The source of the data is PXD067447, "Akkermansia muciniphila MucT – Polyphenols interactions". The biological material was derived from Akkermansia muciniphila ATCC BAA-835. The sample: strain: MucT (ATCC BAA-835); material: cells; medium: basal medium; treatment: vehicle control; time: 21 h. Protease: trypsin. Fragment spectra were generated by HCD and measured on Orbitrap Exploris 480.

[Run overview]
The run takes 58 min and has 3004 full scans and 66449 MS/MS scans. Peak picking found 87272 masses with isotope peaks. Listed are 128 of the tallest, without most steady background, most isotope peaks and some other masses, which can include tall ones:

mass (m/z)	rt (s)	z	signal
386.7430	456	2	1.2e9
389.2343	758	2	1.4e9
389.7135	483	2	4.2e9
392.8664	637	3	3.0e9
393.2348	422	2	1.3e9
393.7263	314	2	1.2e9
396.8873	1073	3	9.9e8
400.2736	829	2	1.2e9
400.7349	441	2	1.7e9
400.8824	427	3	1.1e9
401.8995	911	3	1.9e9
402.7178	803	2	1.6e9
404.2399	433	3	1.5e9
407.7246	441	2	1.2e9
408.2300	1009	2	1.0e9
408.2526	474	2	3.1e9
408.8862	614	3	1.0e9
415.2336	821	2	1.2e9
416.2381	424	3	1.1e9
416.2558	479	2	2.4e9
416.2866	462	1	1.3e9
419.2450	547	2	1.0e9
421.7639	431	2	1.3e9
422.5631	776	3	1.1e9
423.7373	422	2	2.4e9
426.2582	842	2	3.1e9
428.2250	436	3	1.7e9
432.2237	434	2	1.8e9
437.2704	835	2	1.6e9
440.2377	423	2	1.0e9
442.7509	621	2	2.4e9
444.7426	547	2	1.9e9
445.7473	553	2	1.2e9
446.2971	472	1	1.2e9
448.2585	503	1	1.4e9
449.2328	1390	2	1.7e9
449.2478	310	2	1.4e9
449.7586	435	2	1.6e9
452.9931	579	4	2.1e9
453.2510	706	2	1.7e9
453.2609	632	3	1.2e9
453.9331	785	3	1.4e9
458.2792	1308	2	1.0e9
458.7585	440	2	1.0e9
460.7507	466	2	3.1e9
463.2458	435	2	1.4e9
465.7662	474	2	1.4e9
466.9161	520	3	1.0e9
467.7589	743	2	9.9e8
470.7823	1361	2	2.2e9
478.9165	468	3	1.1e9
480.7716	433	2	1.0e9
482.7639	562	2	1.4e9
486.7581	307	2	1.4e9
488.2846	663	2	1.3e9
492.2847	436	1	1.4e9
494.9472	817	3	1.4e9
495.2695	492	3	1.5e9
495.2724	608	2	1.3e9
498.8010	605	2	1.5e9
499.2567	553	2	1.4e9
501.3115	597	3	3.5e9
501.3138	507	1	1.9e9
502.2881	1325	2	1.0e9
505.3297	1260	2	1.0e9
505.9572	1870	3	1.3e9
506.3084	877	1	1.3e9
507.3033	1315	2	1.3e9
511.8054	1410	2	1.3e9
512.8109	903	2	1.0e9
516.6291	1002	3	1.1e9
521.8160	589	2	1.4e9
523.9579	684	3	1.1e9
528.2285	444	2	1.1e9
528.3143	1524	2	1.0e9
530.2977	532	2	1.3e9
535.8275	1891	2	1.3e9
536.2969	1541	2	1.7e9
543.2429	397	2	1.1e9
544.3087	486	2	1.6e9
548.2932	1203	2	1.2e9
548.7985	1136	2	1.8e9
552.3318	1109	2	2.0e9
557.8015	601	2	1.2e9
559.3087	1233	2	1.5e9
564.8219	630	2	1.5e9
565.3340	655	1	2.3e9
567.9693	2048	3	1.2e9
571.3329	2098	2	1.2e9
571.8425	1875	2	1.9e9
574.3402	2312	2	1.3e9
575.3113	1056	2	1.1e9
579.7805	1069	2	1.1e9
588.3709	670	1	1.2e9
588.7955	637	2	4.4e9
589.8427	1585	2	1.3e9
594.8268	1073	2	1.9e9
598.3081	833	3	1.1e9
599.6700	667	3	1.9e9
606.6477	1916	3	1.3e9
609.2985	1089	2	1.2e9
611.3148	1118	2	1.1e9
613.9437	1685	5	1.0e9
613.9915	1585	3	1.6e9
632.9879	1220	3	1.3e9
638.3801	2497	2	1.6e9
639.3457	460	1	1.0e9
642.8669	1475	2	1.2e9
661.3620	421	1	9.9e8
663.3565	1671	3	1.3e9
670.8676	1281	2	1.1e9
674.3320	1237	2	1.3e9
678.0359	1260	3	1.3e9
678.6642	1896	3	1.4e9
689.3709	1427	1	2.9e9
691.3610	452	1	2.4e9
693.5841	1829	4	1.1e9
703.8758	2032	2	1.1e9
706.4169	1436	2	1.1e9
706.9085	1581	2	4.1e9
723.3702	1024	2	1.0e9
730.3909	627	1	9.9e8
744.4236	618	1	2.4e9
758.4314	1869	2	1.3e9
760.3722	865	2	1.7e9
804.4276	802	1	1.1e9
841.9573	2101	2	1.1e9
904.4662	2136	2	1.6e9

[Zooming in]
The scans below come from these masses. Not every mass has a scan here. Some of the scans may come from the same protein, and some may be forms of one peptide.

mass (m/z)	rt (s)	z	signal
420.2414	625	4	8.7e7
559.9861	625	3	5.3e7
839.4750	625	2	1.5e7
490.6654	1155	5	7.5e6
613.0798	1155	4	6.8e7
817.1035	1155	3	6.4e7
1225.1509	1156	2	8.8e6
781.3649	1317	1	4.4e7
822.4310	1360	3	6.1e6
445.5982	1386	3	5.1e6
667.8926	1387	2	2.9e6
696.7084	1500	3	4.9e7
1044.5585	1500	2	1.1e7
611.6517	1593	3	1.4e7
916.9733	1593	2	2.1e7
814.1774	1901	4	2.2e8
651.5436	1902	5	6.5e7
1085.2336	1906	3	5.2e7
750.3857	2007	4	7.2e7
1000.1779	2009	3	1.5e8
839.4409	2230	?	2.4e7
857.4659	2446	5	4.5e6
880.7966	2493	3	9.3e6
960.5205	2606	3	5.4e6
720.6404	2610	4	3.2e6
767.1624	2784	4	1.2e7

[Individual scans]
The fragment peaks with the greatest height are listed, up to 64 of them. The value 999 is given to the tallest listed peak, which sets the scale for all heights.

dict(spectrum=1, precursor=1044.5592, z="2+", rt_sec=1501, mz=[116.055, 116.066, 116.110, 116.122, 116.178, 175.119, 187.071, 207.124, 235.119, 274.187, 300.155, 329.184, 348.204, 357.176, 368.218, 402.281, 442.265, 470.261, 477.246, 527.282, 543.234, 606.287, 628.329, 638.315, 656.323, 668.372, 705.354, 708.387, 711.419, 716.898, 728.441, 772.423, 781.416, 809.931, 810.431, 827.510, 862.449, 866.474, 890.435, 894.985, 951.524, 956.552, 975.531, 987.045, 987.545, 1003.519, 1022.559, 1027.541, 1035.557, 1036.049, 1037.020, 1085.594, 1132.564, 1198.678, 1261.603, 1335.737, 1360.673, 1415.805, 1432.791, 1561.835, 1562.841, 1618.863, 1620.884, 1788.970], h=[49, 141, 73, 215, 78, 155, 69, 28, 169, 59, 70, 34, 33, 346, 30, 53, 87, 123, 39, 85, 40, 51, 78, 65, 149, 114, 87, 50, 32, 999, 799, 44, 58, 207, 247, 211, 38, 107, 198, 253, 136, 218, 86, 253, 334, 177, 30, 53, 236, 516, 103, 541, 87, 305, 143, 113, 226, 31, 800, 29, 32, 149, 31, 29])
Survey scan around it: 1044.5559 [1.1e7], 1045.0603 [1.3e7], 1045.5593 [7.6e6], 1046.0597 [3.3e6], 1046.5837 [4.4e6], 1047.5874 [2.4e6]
Hits:
- DALGLGEPHIEEVPTQKVR: confident, 99%
Labelled peaks: 175.119 is y1; 187.071 is b2; 207.124 is PH-28 internal; 235.119 is PH internal; 274.187 is y2; 300.155 is b3; 329.184 is a4; 348.204 is PHI internal; 357.176 is b4; 402.281 is y3; 442.265 is a5; 470.261 is b5; 477.246 is EPHI internal; 527.282 is b6; 606.287 is PHIEE internal; 628.329 is a7; 638.315 is b7-18; 656.323 is b7; 668.372 is y11^2; 705.354 is PHIEEV internal; 708.387 is y12-17^2; 711.419 is y6-17; 716.898 is y12^2; 728.441 is y6; 781.416 is y13^2; 809.931 is y14^2; 810.431 is y14^2 13C; 827.510 is y7; 866.474 is y15^2; 890.435 is b9; 894.985 is y16^2; 951.524 is y17^2; 956.552 is y8; 975.531 is a10; 987.045 is y18^2; 987.545 is y18^2 13C; 1003.519 is b10; 1035.557 is precursor-18^2; 1036.049 is precursor-17^2; 1085.594 is y9; 1132.564 is b11; 1198.678 is y10; 1261.603 is b12; 1335.737 is y11; 1360.673 is b13; 1432.791 is y12; 1561.835 is y13; 1562.841 is y13 13C; 1618.863 is y14; 1788.970 is y16

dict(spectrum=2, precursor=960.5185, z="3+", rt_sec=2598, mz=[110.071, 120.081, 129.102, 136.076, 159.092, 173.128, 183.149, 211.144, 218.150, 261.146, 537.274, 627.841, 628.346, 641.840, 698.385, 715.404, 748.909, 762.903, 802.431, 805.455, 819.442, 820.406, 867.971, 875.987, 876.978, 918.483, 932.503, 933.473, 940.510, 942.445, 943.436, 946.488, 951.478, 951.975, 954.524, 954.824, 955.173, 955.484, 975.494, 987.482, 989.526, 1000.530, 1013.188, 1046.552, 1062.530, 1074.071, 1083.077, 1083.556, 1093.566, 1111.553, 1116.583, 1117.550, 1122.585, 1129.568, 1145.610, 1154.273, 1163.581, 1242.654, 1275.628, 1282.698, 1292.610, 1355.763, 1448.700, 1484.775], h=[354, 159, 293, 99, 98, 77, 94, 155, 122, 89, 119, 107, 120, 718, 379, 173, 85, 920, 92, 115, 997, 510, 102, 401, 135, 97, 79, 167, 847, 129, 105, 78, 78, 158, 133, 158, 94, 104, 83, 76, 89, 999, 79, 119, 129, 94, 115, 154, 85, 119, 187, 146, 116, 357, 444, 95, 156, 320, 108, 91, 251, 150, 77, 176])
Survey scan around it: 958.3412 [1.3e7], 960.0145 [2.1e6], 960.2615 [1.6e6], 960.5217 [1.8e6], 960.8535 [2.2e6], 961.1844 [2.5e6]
Hits:
- VRVAMFDVAGVHIELLEPTSPESAIAK: confident, 99%
Labelled peaks: 110.071 is immonium H; 120.081 is b2-17^2; 129.102 is y1-18; 218.150 is y2; 641.840 is b12^2; 698.385 is b13^2; 715.404 is y7; 762.903 is b14^2; 802.431 is y8; 819.442 is b15^2; 867.971 is y16^2; 875.987 is b16^2; 918.483 is b8; 940.510 is b17^2; 954.524 is precursor-18^3; 954.824 is precursor-17^3; 989.526 is b9; 1000.530 is y10; 1046.552 is b10; 1074.071 is b20-18^2; 1083.077 is b20^2; 1111.553 is y11-18; 1122.585 is b21-18^2; 1129.568 is y11; 1145.610 is b11; 1242.654 is y12; 1282.698 is b12; 1355.763 is y13; 1484.775 is y14

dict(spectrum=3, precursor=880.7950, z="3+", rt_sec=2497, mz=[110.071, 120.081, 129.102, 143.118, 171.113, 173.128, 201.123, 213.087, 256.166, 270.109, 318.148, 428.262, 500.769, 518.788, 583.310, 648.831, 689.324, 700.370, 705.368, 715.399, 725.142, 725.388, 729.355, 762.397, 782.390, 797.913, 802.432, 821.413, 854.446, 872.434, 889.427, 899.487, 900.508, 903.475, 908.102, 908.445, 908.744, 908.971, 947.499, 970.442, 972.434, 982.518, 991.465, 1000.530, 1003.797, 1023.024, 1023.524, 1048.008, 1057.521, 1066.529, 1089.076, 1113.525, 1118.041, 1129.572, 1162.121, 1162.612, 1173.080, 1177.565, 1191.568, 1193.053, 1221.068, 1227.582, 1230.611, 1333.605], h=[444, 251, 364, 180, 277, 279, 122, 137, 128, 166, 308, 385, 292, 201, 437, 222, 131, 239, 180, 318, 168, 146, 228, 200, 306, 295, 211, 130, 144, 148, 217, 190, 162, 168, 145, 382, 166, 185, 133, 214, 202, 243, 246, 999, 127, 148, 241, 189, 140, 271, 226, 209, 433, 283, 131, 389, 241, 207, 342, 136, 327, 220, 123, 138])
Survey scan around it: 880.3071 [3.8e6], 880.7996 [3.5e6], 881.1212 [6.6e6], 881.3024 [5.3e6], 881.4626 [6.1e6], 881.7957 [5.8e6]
Against scan 2, this peptide measures about 239.17 Da lighter. Shared peaks include scan 2's y7, y8, y10 and y11.
Hits:
- VAM[Oxidation]FDVAGVHIELLEPTSPESAIAK: fairly confident, 90%
Labelled peaks: 110.071 is immonium H; 120.081 is immonium F; 129.102 is y1-18; 143.118 is a2; 171.113 is b2; 201.123 is y2-17; 256.166 is AIA internal; 318.148 is b3; 500.769 is y10^2; 715.399 is y7; 802.432 is y8; 903.475 is y9; 982.518 is y10-18; 1000.530 is y10; 1129.572 is y11; 1162.121 is y22^2

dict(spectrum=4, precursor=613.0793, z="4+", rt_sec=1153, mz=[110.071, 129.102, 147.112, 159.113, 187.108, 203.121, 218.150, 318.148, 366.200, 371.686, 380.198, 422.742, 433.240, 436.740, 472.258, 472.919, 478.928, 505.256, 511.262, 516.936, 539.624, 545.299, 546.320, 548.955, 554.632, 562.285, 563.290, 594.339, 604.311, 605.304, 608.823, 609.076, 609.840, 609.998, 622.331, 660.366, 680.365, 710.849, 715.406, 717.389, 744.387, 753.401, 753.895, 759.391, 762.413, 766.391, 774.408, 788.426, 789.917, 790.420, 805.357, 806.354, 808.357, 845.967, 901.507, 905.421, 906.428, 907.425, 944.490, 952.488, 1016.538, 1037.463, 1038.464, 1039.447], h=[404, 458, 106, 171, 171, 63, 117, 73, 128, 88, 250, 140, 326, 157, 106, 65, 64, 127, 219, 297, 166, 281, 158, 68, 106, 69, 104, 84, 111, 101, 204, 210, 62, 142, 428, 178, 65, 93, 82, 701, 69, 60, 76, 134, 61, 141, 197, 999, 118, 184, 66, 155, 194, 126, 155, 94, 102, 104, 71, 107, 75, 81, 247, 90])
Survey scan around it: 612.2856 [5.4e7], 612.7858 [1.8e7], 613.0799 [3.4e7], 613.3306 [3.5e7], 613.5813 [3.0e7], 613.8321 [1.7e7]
Hits:
- KGEGIHHIAFKTNDIAGNISQAK: confident, 99%
Labelled peaks: 110.071 is immonium H; 129.102 is y1-18; 147.112 is y1; 218.150 is y2; 371.686 is b7-17^2; 380.198 is b7^2; 433.240 is y4; 436.740 is b8^2; 472.258 is b9^2; 516.936 is b14^3; 546.320 is y5; 554.632 is b15^3; 594.339 is a6; 605.304 is b6-17; 608.823 is precursor-17^4; 609.076 is precursor-17^4 13C; 609.840 is b11^2; 609.998 is y17^3; 622.331 is b6; 660.366 is y6; 680.365 is y13^2; 717.389 is y7; 753.895 is y14^2; 759.391 is b7; 766.391 is b14-17^2; 774.408 is y22^3; 788.426 is y8; 845.967 is y16^2; 901.507 is y9; 952.488 is b18^2; 1016.538 is y10

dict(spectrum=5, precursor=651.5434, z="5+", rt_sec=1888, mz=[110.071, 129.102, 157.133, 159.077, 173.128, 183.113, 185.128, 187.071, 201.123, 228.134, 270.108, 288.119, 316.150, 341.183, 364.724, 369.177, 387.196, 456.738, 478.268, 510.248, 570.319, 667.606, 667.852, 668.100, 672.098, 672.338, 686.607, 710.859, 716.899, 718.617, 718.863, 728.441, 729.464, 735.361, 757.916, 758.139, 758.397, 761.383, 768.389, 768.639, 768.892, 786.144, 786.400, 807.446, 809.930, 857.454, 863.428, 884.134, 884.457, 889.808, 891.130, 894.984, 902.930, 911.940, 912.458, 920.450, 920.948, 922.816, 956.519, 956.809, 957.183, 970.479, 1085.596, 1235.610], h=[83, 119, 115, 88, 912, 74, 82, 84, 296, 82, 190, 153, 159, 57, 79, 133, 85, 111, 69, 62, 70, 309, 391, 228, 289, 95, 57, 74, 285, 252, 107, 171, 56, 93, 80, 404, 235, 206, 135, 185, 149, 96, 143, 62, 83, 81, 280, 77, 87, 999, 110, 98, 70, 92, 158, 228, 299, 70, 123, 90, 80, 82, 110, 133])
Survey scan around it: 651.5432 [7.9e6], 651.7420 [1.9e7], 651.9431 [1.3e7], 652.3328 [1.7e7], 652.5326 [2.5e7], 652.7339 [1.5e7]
Compared with scan 1, this peptide measures about 1165.58 Da heavier. Recurring here: that scan's y6, y9, y12^2, y14^2 and y16^2.
Hits:
- SLDATVPYYRDALGLGEPHIEEVPTQKVR: fairly confident, 90%
Labelled peaks: 110.071 is immonium H; 173.128 is a2; 183.113 is b2-18; 201.123 is b2; 228.134 is GLG internal; 270.108 is DAT-18 internal; 288.119 is DAT internal; 316.150 is b3; 364.724 is y6^2; 369.177 is b4-18; 478.268 is y12^3; 716.899 is y12^2; 728.441 is y6; 809.930 is y14^2; 857.454 is y22^3; 889.808 is y23^3; 894.984 is y16^2; 922.816 is y24^3; 1085.596 is y9

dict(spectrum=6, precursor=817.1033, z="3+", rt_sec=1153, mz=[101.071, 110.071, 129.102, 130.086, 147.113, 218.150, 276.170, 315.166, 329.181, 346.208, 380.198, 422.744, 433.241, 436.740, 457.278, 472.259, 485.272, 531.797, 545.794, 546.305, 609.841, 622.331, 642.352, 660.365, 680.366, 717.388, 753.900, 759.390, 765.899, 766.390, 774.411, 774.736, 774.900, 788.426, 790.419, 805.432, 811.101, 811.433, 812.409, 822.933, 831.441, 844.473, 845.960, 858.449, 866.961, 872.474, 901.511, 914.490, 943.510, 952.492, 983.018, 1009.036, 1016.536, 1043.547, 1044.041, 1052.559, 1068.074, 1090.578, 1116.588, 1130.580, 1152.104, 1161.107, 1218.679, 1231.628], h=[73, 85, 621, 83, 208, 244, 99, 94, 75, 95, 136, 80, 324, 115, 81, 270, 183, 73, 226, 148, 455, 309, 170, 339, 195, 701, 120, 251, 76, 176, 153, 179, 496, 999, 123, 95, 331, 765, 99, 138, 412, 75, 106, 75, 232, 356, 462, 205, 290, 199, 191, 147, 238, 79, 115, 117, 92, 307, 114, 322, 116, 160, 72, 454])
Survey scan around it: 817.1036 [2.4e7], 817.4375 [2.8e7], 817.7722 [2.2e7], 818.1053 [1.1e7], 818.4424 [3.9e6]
The same neutral mass as scan 4, in a different charge state and at about the same time. Shared peaks include scan 4's y6, y7, y8, y9, y10, y13^2, y14^2 and y16^2.
Hits:
- KGEGIHHIAFKTNDIAGNISQAK: confident, 99%
Labelled peaks: 101.071 is immonium Q; 110.071 is immonium H; 129.102 is y1-18; 130.086 is y1-17; 147.113 is y1; 218.150 is y2; 276.170 is FK internal; 315.166 is b3; 329.181 is y3-17; 346.208 is y3; 380.198 is b7^2; 433.241 is y4; 436.740 is b8^2; 457.278 is a5; 472.259 is b9^2; 485.272 is b5; 545.794 is b10^2; 609.841 is b11^2; 622.331 is b6; 642.352 is y6-18; 660.365 is y6; 680.366 is y13^2; 717.388 is y7; 753.900 is y14^2; 759.390 is b7; 765.899 is b14-18^2; 766.390 is b14-17^2; 774.900 is b14^2; 788.426 is y8; 811.101 is precursor-18^3; 811.433 is precursor-17^3; 822.933 is b15-17^2; 831.441 is b15^2; 844.473 is a8; 845.960 is y16^2; 858.449 is b16-17^2; 866.961 is b16^2; 872.474 is b8; 901.511 is y9; 914.490 is y17^2; 943.510 is b9; 952.492 is b18^2; 983.018 is y18^2; 1009.036 is b19^2; 1016.536 is y10; 1043.547 is b20-18^2; 1044.041 is b20-17^2; 1052.559 is b20^2; 1068.074 is y20^2; 1090.578 is b10; 1116.588 is b21^2; 1130.580 is y11; 1152.104 is b22^2; 1161.107 is y22^2; 1218.679 is b11; 1231.628 is y12

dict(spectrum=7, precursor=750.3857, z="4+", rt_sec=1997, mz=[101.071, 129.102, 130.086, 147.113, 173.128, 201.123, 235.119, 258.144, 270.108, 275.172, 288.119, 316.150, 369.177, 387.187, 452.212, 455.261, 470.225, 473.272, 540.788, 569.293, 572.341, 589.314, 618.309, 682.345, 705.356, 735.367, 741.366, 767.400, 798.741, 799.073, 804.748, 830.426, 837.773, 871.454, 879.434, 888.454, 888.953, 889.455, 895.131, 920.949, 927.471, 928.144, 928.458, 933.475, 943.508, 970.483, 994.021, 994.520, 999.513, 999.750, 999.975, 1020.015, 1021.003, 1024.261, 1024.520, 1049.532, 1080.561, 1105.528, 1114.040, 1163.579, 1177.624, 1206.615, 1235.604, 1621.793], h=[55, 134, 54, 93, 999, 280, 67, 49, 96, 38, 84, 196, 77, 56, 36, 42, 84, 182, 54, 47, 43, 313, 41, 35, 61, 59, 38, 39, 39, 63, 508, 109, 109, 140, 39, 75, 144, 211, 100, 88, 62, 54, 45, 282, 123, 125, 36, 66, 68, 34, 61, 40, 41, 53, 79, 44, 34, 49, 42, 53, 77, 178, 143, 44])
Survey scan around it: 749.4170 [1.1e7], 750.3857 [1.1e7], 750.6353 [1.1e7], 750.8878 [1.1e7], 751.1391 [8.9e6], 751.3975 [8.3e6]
Against scan 5, this peptide measures about 255.17 Da lighter. The peaks in common include that scan's b2 and b3. Shifted by that mass, divided by the ion's charge: scan 5's y6 to 473.272 (y4 here), y9 to 830.426 (y7 here), y12^2 to 589.314 (y10^2 here), y14^2 to 682.345 (y12^2 here), y16^2 to 767.400 (y14^2 here).
Hits:
- SLDATVPYYRDALGLGEPHIEEVPTQK: confident, 99%
Labelled peaks: 101.071 is immonium Q; 129.102 is y1-18; 130.086 is y1-17; 147.113 is y1; 173.128 is a2; 201.123 is b2; 235.119 is PH internal; 258.144 is y2-17; 270.108 is DAT-18 internal; 275.172 is y2; 288.119 is DAT internal; 316.150 is b3; 369.177 is b4-18; 387.187 is b4; 455.261 is y4-18; 470.225 is b5-18; 473.272 is y4; 540.788 is y9^2; 569.293 is b6-18; 572.341 is y5; 589.314 is y10^2; 682.345 is y12^2; 705.356 is PHIEEV internal; 767.400 is y14^2; 804.748 is y21^3; 830.426 is y7; 837.773 is y22^3; 871.454 is y23^3; 895.131 is y24^3; 933.475 is y25^3; 943.508 is y8; 1080.561 is y9; 1177.624 is y10; 1206.615 is y21^2

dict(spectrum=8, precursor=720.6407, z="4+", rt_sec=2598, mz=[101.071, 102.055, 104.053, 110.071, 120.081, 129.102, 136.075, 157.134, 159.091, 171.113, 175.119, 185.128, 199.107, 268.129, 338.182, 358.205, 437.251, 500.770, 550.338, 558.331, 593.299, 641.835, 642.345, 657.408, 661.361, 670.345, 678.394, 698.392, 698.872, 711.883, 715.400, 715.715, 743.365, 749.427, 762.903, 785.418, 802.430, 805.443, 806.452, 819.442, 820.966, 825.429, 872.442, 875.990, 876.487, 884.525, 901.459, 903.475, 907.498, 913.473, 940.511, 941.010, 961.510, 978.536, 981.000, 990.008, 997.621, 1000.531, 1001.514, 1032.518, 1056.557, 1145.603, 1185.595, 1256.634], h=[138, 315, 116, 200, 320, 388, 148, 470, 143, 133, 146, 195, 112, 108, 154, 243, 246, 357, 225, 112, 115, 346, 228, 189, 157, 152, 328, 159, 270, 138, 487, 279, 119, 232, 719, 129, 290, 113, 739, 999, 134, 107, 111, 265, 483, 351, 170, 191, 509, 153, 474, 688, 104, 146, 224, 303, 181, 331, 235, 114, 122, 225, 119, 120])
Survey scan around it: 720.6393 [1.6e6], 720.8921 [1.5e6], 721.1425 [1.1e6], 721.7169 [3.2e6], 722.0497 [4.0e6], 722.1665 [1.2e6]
Same neutral mass as scan 2, at another charge and at about the same time. Shared peaks include that scan's b13^2, b14^2, b15^2, b16^2, b17^2, y7, y8 and y10.
Hits:
- VRVAMFDVAGVHIELLEPTSPESAIAK: fairly confident, 90%
Labelled peaks: 102.055 is immonium E; 104.053 is immonium M; 110.071 is immonium H; 120.081 is b2-17^2; 129.102 is y1-18; 358.205 is y7^2; 500.770 is y10^2; 641.835 is b12^2; 698.392 is b13^2; 715.400 is y7; 762.903 is b14^2; 785.418 is y8-17; 802.430 is y8; 819.442 is b15^2; 875.990 is b16^2; 876.487 is b16^2 13C; 901.459 is b8-17; 903.475 is y9; 940.511 is b17^2; 941.010 is b17^2 13C; 1000.531 is y10; 1145.603 is b11

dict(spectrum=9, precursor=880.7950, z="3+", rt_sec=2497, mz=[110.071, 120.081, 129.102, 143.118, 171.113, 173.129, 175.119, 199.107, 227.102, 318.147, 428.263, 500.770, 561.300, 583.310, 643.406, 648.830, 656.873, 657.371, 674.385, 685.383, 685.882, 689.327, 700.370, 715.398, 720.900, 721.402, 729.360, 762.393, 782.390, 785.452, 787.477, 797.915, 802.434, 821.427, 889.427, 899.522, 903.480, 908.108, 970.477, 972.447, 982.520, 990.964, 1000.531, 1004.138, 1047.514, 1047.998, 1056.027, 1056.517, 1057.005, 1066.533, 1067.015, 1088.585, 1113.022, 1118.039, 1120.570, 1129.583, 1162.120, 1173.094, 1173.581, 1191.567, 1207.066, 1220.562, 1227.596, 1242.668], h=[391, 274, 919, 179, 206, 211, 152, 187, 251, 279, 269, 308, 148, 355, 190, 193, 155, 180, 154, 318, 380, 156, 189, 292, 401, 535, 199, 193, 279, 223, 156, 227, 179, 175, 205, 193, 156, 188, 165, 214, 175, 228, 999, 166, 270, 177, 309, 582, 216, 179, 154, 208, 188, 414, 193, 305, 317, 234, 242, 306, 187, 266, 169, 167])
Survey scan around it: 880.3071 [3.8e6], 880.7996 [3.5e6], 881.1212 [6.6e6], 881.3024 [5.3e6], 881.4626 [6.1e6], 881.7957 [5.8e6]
The same precursor as scan 3 and at about the same time. The peaks in common include that scan's b3, y7, y8, y9, y10, y10^2, y11 and y22^2.
Hits:
- VAM[Oxidation]FDVAGVHIELLEPTSPESAIAK: fairly confident, 90%
Labelled peaks: 110.071 is immonium H; 120.081 is immonium F; 129.102 is y1-18; 143.118 is a2; 171.113 is b2; 318.147 is b3; 500.770 is y10^2; 715.398 is y7; 802.434 is y8; 903.480 is y9; 982.520 is y10-18; 1000.531 is y10; 1088.585 is y21^2; 1129.583 is y11; 1162.120 is y22^2; 1242.668 is y12

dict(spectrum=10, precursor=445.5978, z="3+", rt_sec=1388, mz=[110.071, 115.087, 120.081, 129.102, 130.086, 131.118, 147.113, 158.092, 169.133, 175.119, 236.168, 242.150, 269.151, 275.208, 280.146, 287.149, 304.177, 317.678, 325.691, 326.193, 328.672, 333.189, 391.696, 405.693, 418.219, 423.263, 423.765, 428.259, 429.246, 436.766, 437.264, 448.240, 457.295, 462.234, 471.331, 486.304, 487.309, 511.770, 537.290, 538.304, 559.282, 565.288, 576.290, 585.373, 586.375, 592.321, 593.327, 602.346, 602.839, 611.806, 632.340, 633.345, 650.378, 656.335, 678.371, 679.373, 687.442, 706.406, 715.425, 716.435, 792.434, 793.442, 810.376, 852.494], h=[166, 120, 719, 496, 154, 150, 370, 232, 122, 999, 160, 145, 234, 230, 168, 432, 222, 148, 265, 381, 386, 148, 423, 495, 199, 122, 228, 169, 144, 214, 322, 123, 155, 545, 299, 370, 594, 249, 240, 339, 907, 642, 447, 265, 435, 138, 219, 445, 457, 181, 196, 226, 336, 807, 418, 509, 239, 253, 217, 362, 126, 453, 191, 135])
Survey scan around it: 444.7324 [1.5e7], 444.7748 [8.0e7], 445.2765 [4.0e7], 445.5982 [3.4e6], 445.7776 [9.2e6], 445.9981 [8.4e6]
Hits:
- IQQIDHIGIAVK: fairly confident, 90%
Labelled peaks: 110.071 is immonium H; 129.102 is y1-18; 130.086 is y1-17; 147.113 is y1; 242.150 is b2; 602.346 is y11-18^2; 602.839 is y11-17^2; 852.494 is y8
Likely also present: FRNFLPPESAR, 3+, precursor 445.24. Ions: 175.119 is y1; 304.177 is b2; 333.189 is y3; 418.219 is b3; 462.234 is y4; 559.282 is y5; 565.288 is b4; 656.335 is y6; 678.371 is b5

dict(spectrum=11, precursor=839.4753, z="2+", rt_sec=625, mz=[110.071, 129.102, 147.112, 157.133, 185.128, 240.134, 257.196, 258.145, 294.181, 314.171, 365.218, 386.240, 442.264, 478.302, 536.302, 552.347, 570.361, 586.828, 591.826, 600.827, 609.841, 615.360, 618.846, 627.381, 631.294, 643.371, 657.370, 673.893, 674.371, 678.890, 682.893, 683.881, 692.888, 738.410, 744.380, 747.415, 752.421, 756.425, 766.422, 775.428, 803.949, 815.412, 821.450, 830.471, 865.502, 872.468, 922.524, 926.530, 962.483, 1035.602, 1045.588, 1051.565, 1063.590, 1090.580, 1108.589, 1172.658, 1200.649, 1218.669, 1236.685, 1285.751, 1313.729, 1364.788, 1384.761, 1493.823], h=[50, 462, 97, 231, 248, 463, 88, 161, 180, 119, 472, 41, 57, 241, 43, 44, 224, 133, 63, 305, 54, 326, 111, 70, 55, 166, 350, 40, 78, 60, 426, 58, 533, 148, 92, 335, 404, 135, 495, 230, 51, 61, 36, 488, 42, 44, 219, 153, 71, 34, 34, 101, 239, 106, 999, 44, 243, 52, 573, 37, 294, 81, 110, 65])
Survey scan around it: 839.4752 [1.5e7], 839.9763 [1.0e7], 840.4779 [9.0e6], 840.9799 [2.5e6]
Hits:
- AIEKKGEGIHHIAFK: confident, 99%
Labelled peaks: 110.071 is immonium H; 129.102 is y1-18; 147.112 is y1; 157.133 is a2; 185.128 is b2; 240.134 is EK-18 internal; 257.196 is KK internal; 258.145 is EK internal; 294.181 is y2; 314.171 is b3; 365.218 is y3; 386.240 is EKK internal; 442.264 is b4; 478.302 is y4; 552.347 is b5-18; 570.361 is b5; 591.826 is b11-18^2; 600.827 is b11^2; 609.841 is y11-18^2; 615.360 is y5; 618.846 is y11^2; 627.381 is b6; 657.370 is b12^2; 673.893 is y12-18^2; 682.893 is y12^2; 683.881 is b13-18^2; 692.888 is b13^2; 738.410 is b7-18; 747.415 is y13^2; 752.421 is y6; 756.425 is b7; 766.422 is b14^2; 803.949 is y14^2; 830.471 is precursor-18^2; 865.502 is y7; 922.524 is y8; 926.530 is b9; 1051.565 is y9; 1063.590 is b10; 1090.580 is y10-18; 1108.589 is y10; 1172.658 is a11; 1200.649 is b11; 1218.669 is y11-18; 1236.685 is y11; 1313.729 is b12; 1364.788 is y12; 1384.761 is b13; 1493.823 is y13

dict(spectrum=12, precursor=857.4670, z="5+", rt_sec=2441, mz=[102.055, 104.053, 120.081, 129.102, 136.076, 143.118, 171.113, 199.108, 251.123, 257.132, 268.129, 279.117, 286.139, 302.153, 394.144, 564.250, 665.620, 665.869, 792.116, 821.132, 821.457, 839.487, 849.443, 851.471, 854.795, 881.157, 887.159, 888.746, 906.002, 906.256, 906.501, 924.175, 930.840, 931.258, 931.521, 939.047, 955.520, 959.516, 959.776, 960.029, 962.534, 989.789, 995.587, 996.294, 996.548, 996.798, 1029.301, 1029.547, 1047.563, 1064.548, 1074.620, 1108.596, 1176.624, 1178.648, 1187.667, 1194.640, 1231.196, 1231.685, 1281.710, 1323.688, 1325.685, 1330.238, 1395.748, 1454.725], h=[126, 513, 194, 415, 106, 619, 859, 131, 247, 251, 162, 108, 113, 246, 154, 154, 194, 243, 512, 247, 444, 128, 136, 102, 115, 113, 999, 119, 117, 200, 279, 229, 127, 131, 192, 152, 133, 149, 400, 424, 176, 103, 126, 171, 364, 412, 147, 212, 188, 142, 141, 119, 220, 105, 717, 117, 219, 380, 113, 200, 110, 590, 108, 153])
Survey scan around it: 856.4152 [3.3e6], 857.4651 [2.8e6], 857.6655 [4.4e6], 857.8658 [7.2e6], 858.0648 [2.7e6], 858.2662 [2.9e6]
Hits:
- VAMFDVAGVHIELLEPTSPESAIAKAIEKKGEGIHHIAFK: fairly confident, 90%
Labelled peaks: 102.055 is immonium E; 104.053 is immonium M; 120.081 is immonium F; 129.102 is y1-18; 143.118 is a2; 171.113 is b2; 199.108 is PT internal; 251.123 is MF-28 internal; 279.117 is MF internal; 286.139 is DVA internal; 302.153 is b3; 394.144 is MFD internal; 564.250 is b5; 792.116 is y22^3; 821.132 is y23^3; 839.487 is y15^2; 887.159 is y25^3; 930.840 is b27^3; 939.047 is y17^2; 995.587 is y18^2; 1074.620 is y20^2; 1108.596 is y10; 1187.667 is y22^2; 1231.196 is y23^2; 1281.710 is y24^2; 1330.238 is y25^2; 1395.748 is b27^2

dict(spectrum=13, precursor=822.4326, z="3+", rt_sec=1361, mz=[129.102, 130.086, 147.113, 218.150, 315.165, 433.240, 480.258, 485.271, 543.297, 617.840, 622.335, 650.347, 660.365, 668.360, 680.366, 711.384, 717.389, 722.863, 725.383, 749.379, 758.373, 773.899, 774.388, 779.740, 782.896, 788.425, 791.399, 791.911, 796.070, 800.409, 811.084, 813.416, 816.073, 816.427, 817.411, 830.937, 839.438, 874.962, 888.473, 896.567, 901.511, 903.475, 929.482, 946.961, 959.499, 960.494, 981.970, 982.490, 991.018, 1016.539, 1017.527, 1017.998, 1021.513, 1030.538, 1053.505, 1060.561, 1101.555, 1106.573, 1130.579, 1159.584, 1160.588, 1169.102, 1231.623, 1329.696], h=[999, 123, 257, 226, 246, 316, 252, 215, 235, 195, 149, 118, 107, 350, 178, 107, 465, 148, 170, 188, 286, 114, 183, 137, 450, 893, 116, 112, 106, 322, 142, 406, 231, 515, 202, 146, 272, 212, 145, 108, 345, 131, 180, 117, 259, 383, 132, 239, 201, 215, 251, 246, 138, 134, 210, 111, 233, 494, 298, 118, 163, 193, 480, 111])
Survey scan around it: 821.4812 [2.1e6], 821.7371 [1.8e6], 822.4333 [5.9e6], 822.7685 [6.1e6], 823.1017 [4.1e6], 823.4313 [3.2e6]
Against scan 4, the neutral mass is about 15.99 Da heavier. Recurring here: scan 4's y2, y4, y6, y7, y8, y9, y10 and y13^2. Moved by the same mass, divided by the ion's charge: scan 4's b9^2 to 480.258, b11^2 to 617.840, b18^2 to 960.494, y22^3 to 779.740.
Hits:
- KGEGIHH[Oxidation]IAFKTNDIAGNISQAK: leaning, 65%
- KGEGIH[Oxidation]HIAFKTNDIAGNISQAK: doubtful, 10%
Labelled peaks (top candidate): 129.102 is y1-18; 130.086 is y1-17; 147.113 is y1; 218.150 is y2; 315.165 is b3; 433.240 is y4; 480.258 is b9^2; 485.271 is b5; 617.840 is b11^2; 622.335 is b6; 660.365 is y6; 668.360 is b12^2; 680.366 is y13^2; 717.389 is y7; 725.383 is b13^2; 773.899 is b14-18^2; 774.388 is b14-17^2; 779.740 is y22^3; 782.896 is b14^2; 788.425 is y8; 816.427 is precursor-18^3; 830.937 is b15-17^2; 839.438 is b15^2; 874.962 is b16^2; 888.473 is b8; 901.511 is y9; 903.475 is b17^2; 959.499 is b9; 960.494 is b18^2; 982.490 is y18-17^2; 991.018 is y18^2; 1016.539 is y10; 1060.561 is b20^2; 1106.573 is b10; 1130.579 is y11; 1160.588 is y22-17^2; 1169.102 is y22^2; 1231.623 is y12

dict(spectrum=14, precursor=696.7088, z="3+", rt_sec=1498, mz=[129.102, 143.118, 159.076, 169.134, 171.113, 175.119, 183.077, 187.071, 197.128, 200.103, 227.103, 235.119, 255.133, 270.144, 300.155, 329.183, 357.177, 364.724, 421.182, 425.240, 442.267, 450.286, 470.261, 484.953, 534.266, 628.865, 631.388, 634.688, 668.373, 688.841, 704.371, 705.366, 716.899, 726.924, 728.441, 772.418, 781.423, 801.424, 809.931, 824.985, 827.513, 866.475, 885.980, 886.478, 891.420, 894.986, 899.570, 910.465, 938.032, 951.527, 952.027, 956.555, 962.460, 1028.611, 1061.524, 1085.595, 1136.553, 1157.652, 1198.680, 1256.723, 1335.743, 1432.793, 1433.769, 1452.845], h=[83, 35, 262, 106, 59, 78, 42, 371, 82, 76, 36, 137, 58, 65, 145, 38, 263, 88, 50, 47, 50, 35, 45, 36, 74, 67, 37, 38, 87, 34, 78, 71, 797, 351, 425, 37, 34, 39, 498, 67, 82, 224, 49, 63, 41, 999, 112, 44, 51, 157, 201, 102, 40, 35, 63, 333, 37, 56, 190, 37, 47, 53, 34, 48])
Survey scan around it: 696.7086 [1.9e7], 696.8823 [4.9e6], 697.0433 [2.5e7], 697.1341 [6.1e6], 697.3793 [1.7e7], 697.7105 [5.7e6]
Same neutral mass as scan 1, at another charge and at about the same time. Recurring here: that scan's y11^2, y12, y12^2, y13^2, y14^2, y15^2, y16^2 and y17^2.
Hits:
- DALGLGEPHIEEVPTQKVR: confident, 99%
Labelled peaks: 143.118 is LG-28 internal; 159.076 is a2; 169.134 is VP-28 internal; 171.113 is LG internal; 175.119 is y1; 187.071 is b2; 197.128 is VP internal; 227.103 is EP internal; 235.119 is PH internal; 300.155 is b3; 329.183 is a4; 357.177 is b4; 364.724 is y6^2; 421.182 is GEPH internal; 442.267 is a5; 470.261 is b5; 631.388 is y5; 634.688 is y17^3; 668.373 is y11^2; 716.899 is y12^2; 728.441 is y6; 772.418 is y13-18^2; 781.423 is y13^2; 801.424 is y14-17^2; 809.931 is y14^2; 827.513 is y7; 866.475 is y15^2; 885.980 is y16-18^2; 886.478 is y16-17^2; 894.986 is y16^2; 951.527 is y17^2; 952.027 is y17^2 13C; 956.555 is y8; 1085.595 is y9; 1198.680 is y10; 1335.743 is y11; 1432.793 is y12
Likely also present: AQQEPVKEPEPVPVVEEPKATLITR, 4+, precursor 696.88. Ions: 200.103 is b2; 899.570 is y8; 910.465 is b8; 1028.611 is y9; 1136.553 is b10; 1157.652 is y10; 1256.723 is y11; 1452.845 is y13

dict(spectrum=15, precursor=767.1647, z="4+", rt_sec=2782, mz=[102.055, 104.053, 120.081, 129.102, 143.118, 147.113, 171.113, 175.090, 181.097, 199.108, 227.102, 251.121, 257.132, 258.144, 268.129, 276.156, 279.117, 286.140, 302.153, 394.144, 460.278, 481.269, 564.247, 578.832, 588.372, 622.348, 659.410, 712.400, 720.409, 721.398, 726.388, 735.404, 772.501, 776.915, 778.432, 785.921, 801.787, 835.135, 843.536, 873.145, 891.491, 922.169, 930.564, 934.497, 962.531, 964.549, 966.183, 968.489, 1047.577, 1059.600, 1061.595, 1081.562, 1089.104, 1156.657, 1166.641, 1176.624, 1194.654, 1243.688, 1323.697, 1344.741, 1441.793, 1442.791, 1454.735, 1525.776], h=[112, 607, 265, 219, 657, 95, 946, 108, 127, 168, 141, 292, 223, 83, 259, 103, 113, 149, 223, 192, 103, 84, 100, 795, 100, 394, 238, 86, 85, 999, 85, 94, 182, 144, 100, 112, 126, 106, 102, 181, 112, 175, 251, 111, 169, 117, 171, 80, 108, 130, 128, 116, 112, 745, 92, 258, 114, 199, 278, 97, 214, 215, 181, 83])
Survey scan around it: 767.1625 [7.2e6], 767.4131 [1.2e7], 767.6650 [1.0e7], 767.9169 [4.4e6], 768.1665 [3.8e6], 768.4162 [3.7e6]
Relative to scan 12, the neutral mass is about 1217.67 Da lighter. The peaks in common include scan 12's b2, b3 and b5. Shifted by that mass, divided by the ion's charge: that scan's y22^2 to 578.832 (y11^2 here), y23^2 to 622.348 (y12^2 here), y25^2 to 721.398 (y14^2 here), y25^3 to 481.269 (y14^3 here).
Hits:
- VAMFDVAGVHIELLEPTSPESAIAKAIEK: confident, 99%
Labelled peaks: 102.055 is immonium E; 104.053 is immonium M; 120.081 is immonium F; 129.102 is y1-18; 143.118 is a2; 147.113 is y1; 171.113 is b2; 181.097 is PT-18 internal; 199.108 is PT internal; 227.102 is EP internal; 251.121 is MF-28 internal; 258.144 is y2-18; 276.156 is y2; 279.117 is MF internal; 286.140 is DVA internal; 302.153 is b3; 394.144 is MFD internal; 460.278 is y4; 481.269 is y14^3; 564.247 is b5; 578.832 is y11^2; 588.372 is y5; 622.348 is y12^2; 659.410 is y6; 712.400 is y14-18^2; 721.398 is y14^2; 772.501 is y7; 776.915 is y15-18^2; 785.921 is y15^2; 843.536 is y8; 873.145 is y25^3; 922.169 is y26^3; 930.564 is y9; 1059.600 is y10; 1156.657 is y11; 1166.641 is y22^2; 1243.688 is y12; 1344.741 is y13; 1441.793 is y14; 1442.791 is y14 13C

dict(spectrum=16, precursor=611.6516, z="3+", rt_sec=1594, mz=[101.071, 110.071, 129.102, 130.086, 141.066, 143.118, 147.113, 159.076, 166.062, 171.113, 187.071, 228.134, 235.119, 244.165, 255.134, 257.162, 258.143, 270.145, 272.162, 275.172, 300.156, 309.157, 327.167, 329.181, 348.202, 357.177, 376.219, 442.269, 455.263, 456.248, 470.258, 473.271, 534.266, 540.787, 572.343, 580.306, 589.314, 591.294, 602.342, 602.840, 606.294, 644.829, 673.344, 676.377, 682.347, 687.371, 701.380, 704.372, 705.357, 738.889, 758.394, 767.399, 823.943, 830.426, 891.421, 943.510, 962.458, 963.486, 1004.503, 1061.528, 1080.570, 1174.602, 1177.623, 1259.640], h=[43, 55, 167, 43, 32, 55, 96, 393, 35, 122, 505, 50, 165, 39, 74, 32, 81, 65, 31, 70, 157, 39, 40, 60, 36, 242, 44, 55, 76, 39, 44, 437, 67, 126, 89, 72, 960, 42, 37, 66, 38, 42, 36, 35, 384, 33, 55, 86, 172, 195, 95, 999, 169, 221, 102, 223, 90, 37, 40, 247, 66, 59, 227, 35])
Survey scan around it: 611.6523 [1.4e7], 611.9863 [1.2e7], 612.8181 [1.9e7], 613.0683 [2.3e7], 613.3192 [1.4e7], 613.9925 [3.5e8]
Compared with scan 1, the neutral mass is about 255.17 Da lighter. The peaks in common include scan 1's b2, b3, b4 and b5. Shifted by that mass: that scan's y3 to 147.113 (y1 here), y6 to 473.271 (y4 here), y7 to 572.343 (y5 here), y8 to 701.380 (y6 here), y9 to 830.426 (y7 here).
Hits:
- DALGLGEPHIEEVPTQK: confident, 99%
Labelled peaks: 101.071 is immonium Q; 110.071 is immonium H; 129.102 is y1-18; 130.086 is y1-17; 143.118 is LG-28 internal; 147.113 is y1; 159.076 is a2; 171.113 is LG internal; 187.071 is b2; 228.134 is y4-18^2; 235.119 is PH internal; 257.162 is y2-18; 258.143 is y2-17; 272.162 is a3; 275.172 is y2; 300.156 is b3; 309.157 is PTQ-18 internal; 327.167 is PTQ internal; 329.181 is a4; 348.202 is PHI internal; 357.177 is b4; 376.219 is y3; 442.269 is a5; 455.263 is y4-18; 456.248 is y4-17; 470.258 is b5; 473.271 is y4; 540.787 is y9^2; 572.343 is y5; 580.306 is y10-18^2; 589.314 is y10^2; 644.829 is y11-18^2; 673.344 is y12-18^2; 682.347 is y12^2; 701.380 is y6; 705.357 is PHIEEV internal; 738.889 is y13^2; 758.394 is y14-18^2; 767.399 is y14^2; 823.943 is y15^2; 830.426 is y7; 943.510 is y8; 1080.570 is y9; 1177.623 is y10

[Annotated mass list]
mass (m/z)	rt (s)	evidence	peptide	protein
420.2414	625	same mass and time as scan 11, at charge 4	AIEKKGEGIHHIAFK	Methylmalonyl-CoA epimerase (B2UM95)
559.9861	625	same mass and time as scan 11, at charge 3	AIEKKGEGIHHIAFK	Methylmalonyl-CoA epimerase (B2UM95)
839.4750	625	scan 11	AIEKKGEGIHHIAFK	Methylmalonyl-CoA epimerase (B2UM95)
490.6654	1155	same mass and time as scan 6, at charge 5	KGEGIHHIAFKTNDIAGNISQAK	Methylmalonyl-CoA epimerase (B2UM95)
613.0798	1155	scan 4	KGEGIHHIAFKTNDIAGNISQAK	Methylmalonyl-CoA epimerase (B2UM95)
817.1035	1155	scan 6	KGEGIHHIAFKTNDIAGNISQAK	Methylmalonyl-CoA epimerase (B2UM95)
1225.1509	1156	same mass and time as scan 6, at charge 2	KGEGIHHIAFKTNDIAGNISQAK	Methylmalonyl-CoA epimerase (B2UM95)
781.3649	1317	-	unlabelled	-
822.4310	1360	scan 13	KGEGIHH[Oxidation]IAFKTNDIAGNISQAK (uncertain)	Methylmalonyl-CoA epimerase (B2UM95), if the peptide is right
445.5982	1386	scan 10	IQQIDHIGIAVK	Methylmalonyl-CoA epimerase (B2UM95)
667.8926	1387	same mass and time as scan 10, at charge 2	IQQIDHIGIAVK	Methylmalonyl-CoA epimerase (B2UM95)
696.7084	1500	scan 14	DALGLGEPHIEEVPTQKVR	Methylmalonyl-CoA epimerase (B2UM95)
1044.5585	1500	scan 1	DALGLGEPHIEEVPTQKVR	Methylmalonyl-CoA epimerase (B2UM95)
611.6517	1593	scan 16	DALGLGEPHIEEVPTQK	Methylmalonyl-CoA epimerase (B2UM95)
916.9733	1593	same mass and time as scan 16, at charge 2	DALGLGEPHIEEVPTQK	Methylmalonyl-CoA epimerase (B2UM95)
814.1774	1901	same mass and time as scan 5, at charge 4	SLDATVPYYRDALGLGEPHIEEVPTQKVR	Methylmalonyl-CoA epimerase (B2UM95)
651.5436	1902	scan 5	SLDATVPYYRDALGLGEPHIEEVPTQKVR	Methylmalonyl-CoA epimerase (B2UM95)
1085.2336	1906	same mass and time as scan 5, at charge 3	SLDATVPYYRDALGLGEPHIEEVPTQKVR	Methylmalonyl-CoA epimerase (B2UM95)
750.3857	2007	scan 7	SLDATVPYYRDALGLGEPHIEEVPTQK	Methylmalonyl-CoA epimerase (B2UM95)
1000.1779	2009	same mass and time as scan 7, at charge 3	SLDATVPYYRDALGLGEPHIEEVPTQK	Methylmalonyl-CoA epimerase (B2UM95)
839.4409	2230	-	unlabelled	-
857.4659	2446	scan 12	VAMFDVAGVHIELLEPTSPESAIAKAIEKKGEGIHHIAFK	Methylmalonyl-CoA epimerase (B2UM95)
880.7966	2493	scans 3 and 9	VAM[Oxidation]FDVAGVHIELLEPTSPESAIAK	Methylmalonyl-CoA epimerase (B2UM95)
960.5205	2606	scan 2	VRVAMFDVAGVHIELLEPTSPESAIAK	Methylmalonyl-CoA epimerase (B2UM95)
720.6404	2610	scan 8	VRVAMFDVAGVHIELLEPTSPESAIAK	Methylmalonyl-CoA epimerase (B2UM95)
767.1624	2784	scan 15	VAMFDVAGVHIELLEPTSPESAIAKAIEK	Methylmalonyl-CoA epimerase (B2UM95)

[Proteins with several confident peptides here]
- Scans 1, 2, 3, 4, 5, 6, 7, 8, 9, 10, 11, 12, 14, 15 and 16: 11 peptides of Methylmalonyl-CoA epimerase (Amuc_0200, B2UM95). These scans cover residues 2-94 of its 140 residues. Scan 13 may belong here too.